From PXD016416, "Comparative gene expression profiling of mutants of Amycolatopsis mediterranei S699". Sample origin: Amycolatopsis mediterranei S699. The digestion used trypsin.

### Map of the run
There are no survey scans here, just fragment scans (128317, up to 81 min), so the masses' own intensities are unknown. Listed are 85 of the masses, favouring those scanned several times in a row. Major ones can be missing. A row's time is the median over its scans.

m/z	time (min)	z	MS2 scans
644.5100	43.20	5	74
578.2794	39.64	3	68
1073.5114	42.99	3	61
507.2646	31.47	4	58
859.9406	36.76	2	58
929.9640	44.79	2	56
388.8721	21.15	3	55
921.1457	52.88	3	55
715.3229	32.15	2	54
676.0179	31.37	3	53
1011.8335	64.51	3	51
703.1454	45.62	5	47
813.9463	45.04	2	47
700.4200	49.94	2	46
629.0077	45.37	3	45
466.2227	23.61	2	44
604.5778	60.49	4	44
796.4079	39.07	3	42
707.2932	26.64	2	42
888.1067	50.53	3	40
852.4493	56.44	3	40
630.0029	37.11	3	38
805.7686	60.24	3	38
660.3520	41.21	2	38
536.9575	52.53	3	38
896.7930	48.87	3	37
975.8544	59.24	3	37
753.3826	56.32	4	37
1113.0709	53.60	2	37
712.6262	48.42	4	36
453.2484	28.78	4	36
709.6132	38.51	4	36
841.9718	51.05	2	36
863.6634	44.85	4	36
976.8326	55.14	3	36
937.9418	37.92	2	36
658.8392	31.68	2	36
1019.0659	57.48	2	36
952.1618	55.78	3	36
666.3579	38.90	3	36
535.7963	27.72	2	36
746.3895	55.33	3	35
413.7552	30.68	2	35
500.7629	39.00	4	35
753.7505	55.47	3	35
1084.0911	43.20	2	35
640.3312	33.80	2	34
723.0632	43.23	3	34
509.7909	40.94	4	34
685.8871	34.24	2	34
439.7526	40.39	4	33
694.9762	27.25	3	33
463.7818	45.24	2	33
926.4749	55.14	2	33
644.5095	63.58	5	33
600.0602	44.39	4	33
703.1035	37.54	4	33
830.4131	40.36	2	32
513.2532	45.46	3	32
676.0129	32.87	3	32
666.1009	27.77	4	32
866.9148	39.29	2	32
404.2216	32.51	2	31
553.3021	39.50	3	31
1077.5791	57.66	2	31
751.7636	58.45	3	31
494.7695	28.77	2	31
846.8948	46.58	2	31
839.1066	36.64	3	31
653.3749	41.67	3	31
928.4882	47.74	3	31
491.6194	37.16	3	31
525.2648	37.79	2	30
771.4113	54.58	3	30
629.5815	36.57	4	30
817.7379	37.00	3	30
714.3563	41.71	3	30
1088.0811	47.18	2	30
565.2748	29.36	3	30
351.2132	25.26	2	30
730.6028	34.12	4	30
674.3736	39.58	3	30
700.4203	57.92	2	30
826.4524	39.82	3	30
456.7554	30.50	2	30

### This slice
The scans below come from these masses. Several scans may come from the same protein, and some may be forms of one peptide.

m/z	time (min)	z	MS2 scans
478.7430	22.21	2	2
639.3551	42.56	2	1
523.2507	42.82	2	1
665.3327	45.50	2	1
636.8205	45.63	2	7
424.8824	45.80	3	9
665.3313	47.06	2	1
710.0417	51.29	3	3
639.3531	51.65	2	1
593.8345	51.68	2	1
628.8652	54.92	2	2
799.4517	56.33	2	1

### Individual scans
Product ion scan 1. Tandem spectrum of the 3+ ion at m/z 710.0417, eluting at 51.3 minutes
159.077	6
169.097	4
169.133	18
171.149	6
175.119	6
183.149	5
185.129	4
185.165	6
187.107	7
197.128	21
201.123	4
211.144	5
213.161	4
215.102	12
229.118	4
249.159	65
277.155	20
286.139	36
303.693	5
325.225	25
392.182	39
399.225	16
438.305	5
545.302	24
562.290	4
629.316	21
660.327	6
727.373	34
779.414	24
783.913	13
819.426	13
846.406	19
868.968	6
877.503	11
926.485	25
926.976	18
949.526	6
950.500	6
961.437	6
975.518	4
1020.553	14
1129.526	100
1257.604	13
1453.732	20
Matched peaks: 169.097 PA internal, 169.133 PV-CO internal, 175.119 y1, 183.149 LP-CO internal, 185.129 AL internal, 187.107 DV-CO internal, 197.128 PV internal, 201.123 LD-CO internal, 211.144 LP internal, 215.102 DV internal, 229.118 LD internal, 249.159 a2, 277.155 b2, 286.139 DVA internal, 325.225 PVK internal, 392.182 b3, 399.225 LDVA internal, 438.305 LPVK internal, 545.302 y5, 562.290 b5, 629.316 y11++, 660.327 y6, 727.373 y13++, 783.913 y14++, 819.426 y15++, 846.406 y7, 868.968 y16++, 926.485 y17++, 961.437 y8, 1129.526 y10, 1257.604 y11, 1453.732 y13
Peptide call: YLDVALPVKPADWDGELAR [0.99]

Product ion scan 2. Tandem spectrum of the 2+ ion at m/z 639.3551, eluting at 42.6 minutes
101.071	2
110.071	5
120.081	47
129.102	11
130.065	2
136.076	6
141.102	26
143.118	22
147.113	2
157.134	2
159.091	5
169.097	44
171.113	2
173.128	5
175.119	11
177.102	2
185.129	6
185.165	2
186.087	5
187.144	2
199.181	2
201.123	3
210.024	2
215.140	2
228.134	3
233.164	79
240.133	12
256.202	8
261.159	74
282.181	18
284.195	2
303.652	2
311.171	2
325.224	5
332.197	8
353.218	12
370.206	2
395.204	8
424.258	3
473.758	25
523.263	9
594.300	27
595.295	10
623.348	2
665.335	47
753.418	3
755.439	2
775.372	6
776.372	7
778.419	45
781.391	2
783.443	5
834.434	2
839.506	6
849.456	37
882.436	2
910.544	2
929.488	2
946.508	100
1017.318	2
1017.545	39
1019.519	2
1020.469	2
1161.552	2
Matched peaks: 101.071 imm(Q), 120.081 imm(F), 136.076 imm(Y), 141.102 AP-CO internal, 157.134 LA-CO internal, 169.097 AP internal, 175.119 y1, 185.129 LA internal, 186.087 QG internal, 233.164 a2, 240.133 APA internal, 261.159 b2, 282.181 LAP internal, 332.197 b3, 353.218 LAPA internal, 395.204 y3, 473.758 y9++, 523.263 y4, 594.300 y5, 665.335 y6, 755.439 b8, 778.419 y7, 849.456 y8, 929.488 y9-NH3, 946.508 y9, 1017.545 y10
Peptide call: FLAPALAAQGYR [0.99]

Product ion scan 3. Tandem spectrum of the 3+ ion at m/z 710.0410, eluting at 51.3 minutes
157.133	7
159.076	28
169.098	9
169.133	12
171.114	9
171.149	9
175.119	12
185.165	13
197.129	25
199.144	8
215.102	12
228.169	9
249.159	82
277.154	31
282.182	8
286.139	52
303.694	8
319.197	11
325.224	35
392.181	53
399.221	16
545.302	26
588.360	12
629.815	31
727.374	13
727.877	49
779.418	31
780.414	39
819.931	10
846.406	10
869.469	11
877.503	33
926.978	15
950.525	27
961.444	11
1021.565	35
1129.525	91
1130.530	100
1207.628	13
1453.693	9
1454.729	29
The same precursor as scan 1 and at about the same time. Recurring here: scan 1's b2, b3, y1, y5, y7, y8, y10 and y13++.
Matched peaks: 175.119 y1, 249.159 a2, 277.154 b2, 282.182 ALP internal, 286.139 DVA internal, 325.224 PVK internal, 392.181 b3, 399.221 LDVA internal, 545.302 y5, 727.374 y13++, 846.406 y7, 961.444 y8, 1129.525 y10, 1130.530 y10 13C
Peptide call: YLDVALPVKPADWDGELAR [0.90]

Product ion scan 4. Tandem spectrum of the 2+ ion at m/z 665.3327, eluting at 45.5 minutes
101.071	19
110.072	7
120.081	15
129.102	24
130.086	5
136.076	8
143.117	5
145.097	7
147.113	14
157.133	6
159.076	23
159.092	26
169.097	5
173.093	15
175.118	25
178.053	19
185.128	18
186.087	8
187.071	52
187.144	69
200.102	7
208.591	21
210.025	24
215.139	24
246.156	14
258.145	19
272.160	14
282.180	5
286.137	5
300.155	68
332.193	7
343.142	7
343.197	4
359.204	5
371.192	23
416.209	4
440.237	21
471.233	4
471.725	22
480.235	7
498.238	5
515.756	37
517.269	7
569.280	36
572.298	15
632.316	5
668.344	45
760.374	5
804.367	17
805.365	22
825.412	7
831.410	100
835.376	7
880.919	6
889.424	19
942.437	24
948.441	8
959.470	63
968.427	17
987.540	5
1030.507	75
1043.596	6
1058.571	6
Matched peaks: 101.071 imm(Q), 110.072 imm(H), 136.076 imm(Y), 157.133 AL-CO internal, 159.076 a2, 175.118 y1, 185.128 AL internal, 187.071 b2, 200.102 AQ internal, 246.156 y2, 272.160 a3, 300.155 b3, 343.197 a4, 371.192 b4, 416.209 y6++, 440.237 y3, 471.233 y7-H2O++, 471.725 y7-NH3++, 480.235 y7++, 515.756 y8++, 569.280 y4, 572.298 y9++, 668.344 y5, 831.410 y6, 942.437 y7-NH3, 959.470 y7, 1030.507 y8
Peptide call: DALAQYVEH[+57.0215]AR [0.75] / anything else [0.25]

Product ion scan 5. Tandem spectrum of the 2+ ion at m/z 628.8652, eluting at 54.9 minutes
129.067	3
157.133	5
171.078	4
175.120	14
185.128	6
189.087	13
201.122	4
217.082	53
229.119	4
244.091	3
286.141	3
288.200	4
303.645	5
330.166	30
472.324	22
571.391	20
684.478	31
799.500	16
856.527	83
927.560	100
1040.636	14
Matched peaks: 129.067 AG internal, 157.133 IA-CO internal, 175.120 y1, 185.128 IA internal, 189.087 a2, 201.122 DI-CO internal, 217.082 b2, 229.119 DI internal, 244.091 AGD internal, 286.141 GDL internal, 288.200 y2, 330.166 b3, 472.324 y4, 571.391 y5, 684.478 y6, 799.500 y7, 856.527 y8, 927.560 y9, 1040.636 y10
Peptide call: TDIAGDLVALIR [0.99]

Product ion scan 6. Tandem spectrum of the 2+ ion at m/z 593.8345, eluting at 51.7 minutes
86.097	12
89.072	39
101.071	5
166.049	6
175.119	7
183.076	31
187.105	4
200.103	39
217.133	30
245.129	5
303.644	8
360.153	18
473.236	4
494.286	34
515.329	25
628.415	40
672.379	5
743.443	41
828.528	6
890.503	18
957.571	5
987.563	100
Matched peaks: 86.097 imm(L/I), 101.071 imm(Q), 175.119 y1, 183.076 b2-NH3, 200.103 b2, 217.133 PF-CO internal, 245.129 PF internal, 360.153 PFD internal, 494.286 y9++, 515.329 y5, 628.415 y6, 743.443 y7, 890.503 y8, 987.563 y9
Peptide call: AQPFDLGGLLR [0.99]

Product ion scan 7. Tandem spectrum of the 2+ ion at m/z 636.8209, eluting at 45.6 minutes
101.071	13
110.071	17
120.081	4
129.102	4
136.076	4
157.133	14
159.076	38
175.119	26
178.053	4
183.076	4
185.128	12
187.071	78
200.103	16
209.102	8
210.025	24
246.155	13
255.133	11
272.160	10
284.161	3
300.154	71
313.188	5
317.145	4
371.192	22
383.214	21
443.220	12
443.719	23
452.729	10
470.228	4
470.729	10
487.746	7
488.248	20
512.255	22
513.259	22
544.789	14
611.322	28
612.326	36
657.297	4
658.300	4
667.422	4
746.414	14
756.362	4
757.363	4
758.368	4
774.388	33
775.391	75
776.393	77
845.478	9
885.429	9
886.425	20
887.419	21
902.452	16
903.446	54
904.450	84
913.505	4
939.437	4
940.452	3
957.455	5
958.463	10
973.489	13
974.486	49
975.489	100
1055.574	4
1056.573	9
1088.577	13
Matched peaks: 101.071 imm(Q), 110.071 imm(H), 136.076 imm(Y), 159.076 a2, 175.119 y1, 187.071 b2, 246.155 y2, 272.160 a3, 300.154 b3, 313.188 LAQ internal, 371.192 b4, 383.214 y3, 512.255 y4, 611.322 y5, 757.363 y6-NH3, 774.388 y6, 885.429 y7-NH3, 902.452 y7, 973.489 y8
Peptide call: DALAQYVEHAR [0.99]

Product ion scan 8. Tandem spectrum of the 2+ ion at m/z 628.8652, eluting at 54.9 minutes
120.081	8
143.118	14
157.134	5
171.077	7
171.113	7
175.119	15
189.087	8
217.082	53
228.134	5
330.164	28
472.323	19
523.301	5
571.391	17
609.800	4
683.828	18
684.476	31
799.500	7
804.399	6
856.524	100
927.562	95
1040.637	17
The same precursor as scan 5 and at about the same time. The peaks in common include that scan's y1, y4, y5, y6, y7, y8, y9 and y10.
Matched peaks: 143.118 VA-CO internal, 171.113 VA internal, 175.119 y1, 189.087 a2, 217.082 b2, 330.164 b3, 472.323 y4, 571.391 y5, 684.476 y6, 799.500 y7, 856.524 y8, 927.562 y9, 1040.637 y10
Peptide call: TDIAGDLVALIR [0.99]

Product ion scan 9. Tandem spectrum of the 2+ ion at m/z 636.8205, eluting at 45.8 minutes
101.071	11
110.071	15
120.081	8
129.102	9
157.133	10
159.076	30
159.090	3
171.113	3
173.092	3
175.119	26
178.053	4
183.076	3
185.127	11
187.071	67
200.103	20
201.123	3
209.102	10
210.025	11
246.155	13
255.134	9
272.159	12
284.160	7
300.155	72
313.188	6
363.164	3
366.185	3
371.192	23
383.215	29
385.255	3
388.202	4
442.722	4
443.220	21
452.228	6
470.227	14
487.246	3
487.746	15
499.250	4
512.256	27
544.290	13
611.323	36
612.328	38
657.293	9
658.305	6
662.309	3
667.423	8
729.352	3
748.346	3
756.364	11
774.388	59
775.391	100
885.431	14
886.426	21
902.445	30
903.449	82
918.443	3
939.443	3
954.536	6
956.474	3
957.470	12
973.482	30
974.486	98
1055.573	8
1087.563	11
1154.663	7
The same precursor as scan 7 and at about the same time. Recurring here: that scan's y1, y2, y3, y4, y5, y6, y7 and y8.
Matched peaks: 101.071 imm(Q), 110.071 imm(H), 157.133 AL-CO internal, 159.076 a2, 175.119 y1, 185.127 AL internal, 187.071 b2, 200.103 AQ internal, 209.102 HA internal, 246.155 y2, 272.159 a3, 300.155 b3, 313.188 LAQ internal, 363.164 AQY internal, 366.185 y3-NH3, 371.192 b4, 383.215 y3, 442.722 y7-H2O++, 487.246 y8++, 499.250 b5, 512.256 y4, 611.323 y5, 662.309 b6, 774.388 y6, 902.445 y7, 973.482 y8
Peptide call: DALAQYVEHAR [0.99]

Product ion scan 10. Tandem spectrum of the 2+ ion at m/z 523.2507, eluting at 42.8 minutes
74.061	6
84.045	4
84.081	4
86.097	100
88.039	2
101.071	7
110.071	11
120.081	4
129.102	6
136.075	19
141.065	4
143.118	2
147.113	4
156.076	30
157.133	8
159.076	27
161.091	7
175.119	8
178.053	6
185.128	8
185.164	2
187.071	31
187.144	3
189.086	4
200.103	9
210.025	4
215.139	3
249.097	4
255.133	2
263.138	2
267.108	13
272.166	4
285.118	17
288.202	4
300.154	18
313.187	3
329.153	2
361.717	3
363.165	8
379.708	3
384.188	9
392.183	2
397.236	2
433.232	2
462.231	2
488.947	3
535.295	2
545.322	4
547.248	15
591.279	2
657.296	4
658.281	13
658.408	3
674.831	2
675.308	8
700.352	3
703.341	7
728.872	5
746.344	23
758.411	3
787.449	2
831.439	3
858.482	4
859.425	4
Relative to scan 9, this peptide measures about 227.14 Da lighter. Recurring here: that scan's b2 and b3. Shifted by that mass: that scan's y3 to 156.076 (y1 here), y4 to 285.118 (y2 here), y5 to 384.188 (y3 here), y6 to 547.248 (y4 here), y7 to 675.308 (y5 here).
Matched peaks: 84.045 imm(E-H2O), 86.097 imm(L/I), 88.039 a1, 101.071 imm(Q), 110.071 imm(H), 136.075 imm(Y), 156.076 y1, 157.133 AL-CO internal, 159.076 a2, 185.128 AL internal, 187.071 b2, 200.103 AQ internal, 263.138 YV internal, 267.108 y2-H2O, 285.118 y2, 300.154 b3, 313.187 LAQ internal, 329.153 y5-H2O++, 363.165 AQY internal, 384.188 y3, 392.183 YVE internal, 462.231 AQYV internal, 547.248 y4, 657.296 y5-H2O, 658.281 y5-NH3, 675.308 y5, 746.344 y6, 859.425 y7
Peptide call: DALAQYVEH [0.99]

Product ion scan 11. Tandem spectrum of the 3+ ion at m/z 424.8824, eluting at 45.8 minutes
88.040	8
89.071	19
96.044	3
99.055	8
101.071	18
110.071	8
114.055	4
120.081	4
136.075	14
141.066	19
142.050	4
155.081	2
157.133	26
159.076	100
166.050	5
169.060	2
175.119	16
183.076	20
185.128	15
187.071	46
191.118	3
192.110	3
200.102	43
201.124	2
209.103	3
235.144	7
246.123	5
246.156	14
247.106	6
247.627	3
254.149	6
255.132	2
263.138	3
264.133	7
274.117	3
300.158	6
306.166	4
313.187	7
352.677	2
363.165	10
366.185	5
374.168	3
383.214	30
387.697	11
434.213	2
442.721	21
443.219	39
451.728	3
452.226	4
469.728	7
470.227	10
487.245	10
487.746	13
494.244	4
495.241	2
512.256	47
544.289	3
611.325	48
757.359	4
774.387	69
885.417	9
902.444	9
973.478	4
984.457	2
Same neutral mass as scan 9, at another charge and at about the same time. The peaks in common include that scan's y2, y3, y4, y5, y6, y7, y8 and y8++.
Matched peaks: 88.040 a1, 101.071 imm(Q), 110.071 imm(H), 136.075 imm(Y), 157.133 AL-CO internal, 159.076 a2, 169.060 b2-H2O, 175.119 y1, 185.128 AL internal, 187.071 b2, 192.110 y3++, 200.102 AQ internal, 209.103 HA internal, 235.144 YV-CO internal, 246.156 y2, 247.627 y4-H2O++, 263.138 YV internal, 300.158 b3, 306.166 y5++, 313.187 LAQ internal, 363.165 AQY internal, 366.185 y3-NH3, 383.214 y3, 387.697 y6++, 442.721 y7-H2O++, 451.728 y7++, 452.226 y7++ 13C, 487.245 y8++, 494.244 y4-H2O, 512.256 y4, 611.325 y5, 757.359 y6-NH3, 774.387 y6, 885.417 y7-NH3, 902.444 y7, 973.478 y8
Peptide call: DALAQYVEHAR [0.99]

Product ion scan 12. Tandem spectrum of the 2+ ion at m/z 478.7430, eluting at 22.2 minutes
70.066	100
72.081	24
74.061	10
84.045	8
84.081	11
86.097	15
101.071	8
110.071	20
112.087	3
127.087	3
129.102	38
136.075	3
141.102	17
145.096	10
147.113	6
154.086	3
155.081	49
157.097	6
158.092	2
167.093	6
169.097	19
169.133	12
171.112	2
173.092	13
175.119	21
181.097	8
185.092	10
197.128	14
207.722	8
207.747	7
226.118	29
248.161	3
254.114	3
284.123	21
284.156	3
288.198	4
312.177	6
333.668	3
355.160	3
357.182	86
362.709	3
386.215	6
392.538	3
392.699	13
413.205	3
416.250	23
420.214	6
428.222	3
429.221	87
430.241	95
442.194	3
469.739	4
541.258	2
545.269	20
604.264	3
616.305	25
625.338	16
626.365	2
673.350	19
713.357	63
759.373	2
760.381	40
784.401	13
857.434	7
Matched peaks: 70.066 imm(P), 74.061 imm(T), 112.087 imm(R-NH3), 141.102 AP-CO internal, 145.096 a2, 155.081 b2-H2O, 158.092 y1-NH3, 169.097 AP internal, 173.092 b2, 175.119 y1, 226.118 b3-H2O, 284.123 PAD internal, 355.160 APAD internal, 357.182 y7++, 392.699 y8++, 430.241 y4, 469.739 prec-H2O++, 545.269 y5, 616.305 y6, 713.357 y7, 784.401 y8
Peptide call: ATAPADPASR [0.99]
Apparently also in the isolation window: VPSGAEPATK (2+, m/z 478.76): 147.113 y1, 197.128 b2, 248.161 y2, 416.250 y4, 541.258 b6, 673.350 y7, 760.381 y8, 857.434 y9

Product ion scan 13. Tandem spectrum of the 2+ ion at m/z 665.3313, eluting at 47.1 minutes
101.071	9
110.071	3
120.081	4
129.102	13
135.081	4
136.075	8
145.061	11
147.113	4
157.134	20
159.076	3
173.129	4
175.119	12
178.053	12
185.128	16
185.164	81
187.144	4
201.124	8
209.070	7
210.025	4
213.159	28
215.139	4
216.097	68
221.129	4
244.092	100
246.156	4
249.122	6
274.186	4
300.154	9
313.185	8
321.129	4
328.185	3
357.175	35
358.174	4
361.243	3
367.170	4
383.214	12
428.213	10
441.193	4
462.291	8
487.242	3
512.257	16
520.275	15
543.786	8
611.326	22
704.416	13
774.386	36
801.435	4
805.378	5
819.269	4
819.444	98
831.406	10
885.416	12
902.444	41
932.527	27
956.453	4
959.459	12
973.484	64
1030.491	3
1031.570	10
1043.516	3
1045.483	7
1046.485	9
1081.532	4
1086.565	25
Against scan 7, this peptide measures about 57.02 Da heavier. Shared peaks include scan 7's y1, y2, y3, y4, y5, y6, y7 and y8. Moved by the same mass: scan 7's b2 to 244.092, b3 to 357.175, b4 to 428.213.
Matched peaks: 101.071 imm(Q), 110.071 imm(H), 136.075 imm(Y), 145.061 a1, 157.134 AL-CO internal, 175.119 y1, 185.128 AL internal, 216.097 a2, 244.092 b2, 246.156 y2, 313.185 LAQ internal, 357.175 b3, 383.214 y3, 428.213 b4, 487.242 y8++, 512.257 y4, 543.786 y9++, 611.326 y5, 774.386 y6, 885.416 y7-NH3, 902.444 y7, 956.453 y8-NH3, 973.484 y8, 1086.565 y9
Peptide call: D[+57.0215]ALAQYVEHAR [0.55] / [+57.0215]-DALAQYVEHAR [0.15] / anything else [0.30]
The doubt is over which residue is modified.

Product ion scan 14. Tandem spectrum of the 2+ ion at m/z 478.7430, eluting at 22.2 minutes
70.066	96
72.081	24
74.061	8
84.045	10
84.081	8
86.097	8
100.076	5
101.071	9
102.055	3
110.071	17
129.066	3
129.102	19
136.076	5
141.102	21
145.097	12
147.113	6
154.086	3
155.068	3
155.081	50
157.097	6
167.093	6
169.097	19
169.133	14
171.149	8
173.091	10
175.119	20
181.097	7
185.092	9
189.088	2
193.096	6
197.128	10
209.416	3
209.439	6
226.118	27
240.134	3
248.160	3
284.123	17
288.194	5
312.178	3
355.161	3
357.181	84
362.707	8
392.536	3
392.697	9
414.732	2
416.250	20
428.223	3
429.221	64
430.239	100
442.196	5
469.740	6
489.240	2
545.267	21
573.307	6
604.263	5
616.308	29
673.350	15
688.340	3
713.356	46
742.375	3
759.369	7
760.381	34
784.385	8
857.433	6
Same precursor as scan 12 and at about the same time. Recurring here: scan 12's y1, y4, y5, y6, y7, y7++, y8 and y8++.
Matched peaks: 70.066 imm(P), 74.061 imm(T), 141.102 AP-CO internal, 145.097 a2, 155.081 b2-H2O, 169.097 AP internal, 173.091 b2, 175.119 y1, 226.118 b3-H2O, 240.134 APA internal, 284.123 PAD internal, 355.161 APAD internal, 357.181 y7++, 392.697 y8++, 430.239 y4, 469.740 prec-H2O++, 545.267 y5, 616.308 y6, 713.356 y7, 784.385 y8
Peptide call: ATAPADPASR [0.99]
Apparently also in the isolation window: VPSGAEPATK (2+, m/z 478.76): 147.113 y1, 197.128 b2, 248.160 y2, 416.250 y4, 673.350 y7, 760.381 y8, 857.433 y9

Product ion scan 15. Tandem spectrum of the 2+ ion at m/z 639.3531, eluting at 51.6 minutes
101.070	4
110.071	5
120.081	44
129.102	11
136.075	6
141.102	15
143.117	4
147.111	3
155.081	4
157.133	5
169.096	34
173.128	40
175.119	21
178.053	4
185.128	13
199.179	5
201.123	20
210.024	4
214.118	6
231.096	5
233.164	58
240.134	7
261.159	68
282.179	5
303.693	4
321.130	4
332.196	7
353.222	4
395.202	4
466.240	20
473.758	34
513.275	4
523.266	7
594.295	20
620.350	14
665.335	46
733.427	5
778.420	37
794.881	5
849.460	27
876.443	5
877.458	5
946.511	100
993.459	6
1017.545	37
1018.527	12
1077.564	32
The same precursor as scan 2, but 9 min later. The peaks in common include that scan's y4, y5, y6, y7, y8, y9, y9++ and y10.
Matched peaks: 101.070 imm(Q), 120.081 imm(F), 136.075 imm(Y), 141.102 AP-CO internal, 157.133 LA-CO internal, 169.096 AP internal, 175.119 y1, 185.128 LA internal, 233.164 a2, 240.134 APA internal, 261.159 b2, 282.179 LAP internal, 332.196 b3, 395.202 y3, 473.758 y9++, 523.266 y4, 594.295 y5, 665.335 y6, 778.420 y7, 849.460 y8, 946.511 y9, 1017.545 y10
Peptide call: FLAPALAAQGYR [0.99]

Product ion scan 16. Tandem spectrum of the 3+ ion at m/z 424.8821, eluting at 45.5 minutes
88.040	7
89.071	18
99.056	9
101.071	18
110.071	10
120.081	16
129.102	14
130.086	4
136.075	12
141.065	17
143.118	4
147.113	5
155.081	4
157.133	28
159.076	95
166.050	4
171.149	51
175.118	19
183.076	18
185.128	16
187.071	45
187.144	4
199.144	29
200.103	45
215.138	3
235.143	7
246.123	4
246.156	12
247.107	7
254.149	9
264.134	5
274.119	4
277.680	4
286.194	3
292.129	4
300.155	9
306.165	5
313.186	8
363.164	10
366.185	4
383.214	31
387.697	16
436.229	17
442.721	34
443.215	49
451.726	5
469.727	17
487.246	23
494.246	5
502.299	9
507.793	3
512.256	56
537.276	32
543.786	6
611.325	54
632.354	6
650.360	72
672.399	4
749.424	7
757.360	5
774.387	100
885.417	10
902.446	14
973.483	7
Same precursor as scan 11 and at about the same time. The peaks in common include that scan's y5, y5++, y6, y6++, y7, y7++, y8 and y8++.
Matched peaks: 88.040 a1, 101.071 imm(Q), 110.071 imm(H), 136.075 imm(Y), 157.133 AL-CO internal, 159.076 a2, 175.118 y1, 185.128 AL internal, 187.071 b2, 200.103 AQ internal, 246.156 y2, 264.134 QY-CO internal, 292.129 QY internal, 300.155 b3, 306.165 y5++, 313.186 LAQ internal, 363.164 AQY internal, 366.185 y3-NH3, 383.214 y3, 387.697 y6++, 442.721 y7-H2O++, 443.215 y7-NH3++, 451.726 y7++, 487.246 y8++, 494.246 y4-H2O, 512.256 y4, 543.786 y9++, 611.325 y5, 757.360 y6-NH3, 774.387 y6, 885.417 y7-NH3, 902.446 y7, 973.483 y8
Peptide call: DALAQYVEHAR [0.99]
Apparently also in the isolation window: VVLTGFGR (2+, m/z 424.75): 199.144 b2, 436.229 y4, 537.276 y5, 650.360 y6, 749.424 y7

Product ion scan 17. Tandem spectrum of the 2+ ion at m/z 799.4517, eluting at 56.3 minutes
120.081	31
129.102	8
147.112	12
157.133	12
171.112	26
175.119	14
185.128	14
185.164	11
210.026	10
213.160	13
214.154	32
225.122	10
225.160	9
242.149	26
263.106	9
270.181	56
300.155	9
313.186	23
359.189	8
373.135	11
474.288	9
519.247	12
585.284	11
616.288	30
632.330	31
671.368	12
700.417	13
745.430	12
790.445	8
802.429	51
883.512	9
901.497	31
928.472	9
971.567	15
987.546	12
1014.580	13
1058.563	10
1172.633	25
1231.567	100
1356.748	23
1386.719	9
Matched peaks: no ion series assigned
Peptide call: unassigned

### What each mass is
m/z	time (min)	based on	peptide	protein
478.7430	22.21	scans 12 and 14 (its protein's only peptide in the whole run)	ATAPADPASR	Phosphatidylinositol 3-and 4-kinase (A0A9R0U9W9) (rests on one peptide)
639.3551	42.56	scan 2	FLAPALAAQGYR	Hydrolase (A0A9R0P0X1)
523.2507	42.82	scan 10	DALAQYVEH	Lysyl tRNA synthetase-like protein (A0A9R0UDX8)
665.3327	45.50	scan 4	DALAQYVEH[+57.0215]AR (uncertain)	Lysyl tRNA synthetase-like protein (A0A9R0UDX8), if the peptide is right
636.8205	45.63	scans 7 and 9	DALAQYVEHAR	Lysyl tRNA synthetase-like protein (A0A9R0UDX8)
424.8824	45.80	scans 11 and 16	DALAQYVEHAR	Lysyl tRNA synthetase-like protein (A0A9R0UDX8)
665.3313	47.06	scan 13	D[+57.0215]ALAQYVEHAR (uncertain)	Lysyl tRNA synthetase-like protein (A0A9R0UDX8), if the peptide is right
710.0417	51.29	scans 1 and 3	YLDVALPVKPADWDGELAR	Hydrolase (A0A9R0P0X1)
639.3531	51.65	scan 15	FLAPALAAQGYR	Hydrolase (A0A9R0P0X1)
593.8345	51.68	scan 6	AQPFDLGGLLR	Hydrolase (A0A9R0P0X1)
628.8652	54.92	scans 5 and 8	TDIAGDLVALIR	Hydrolase (A0A9R0P0X1)
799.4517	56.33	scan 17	unknown	-

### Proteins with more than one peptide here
- Scans 1, 2, 3, 5, 6, 8 and 15: 4 peptides of Hydrolase (RAM_29000, A0A9R0P0X1). These scans cover residues 38-49, 71-82, 123-133 and 159-177 of its 278 residues.
- Scans 7, 9, 10, 11 and 16: 2 peptides of Lysyl tRNA synthetase-like protein (RAM_44810, A0A9R0UDX8). These scans cover residues 45-55 of its 116 residues. Scans 4 and 13 may belong here too.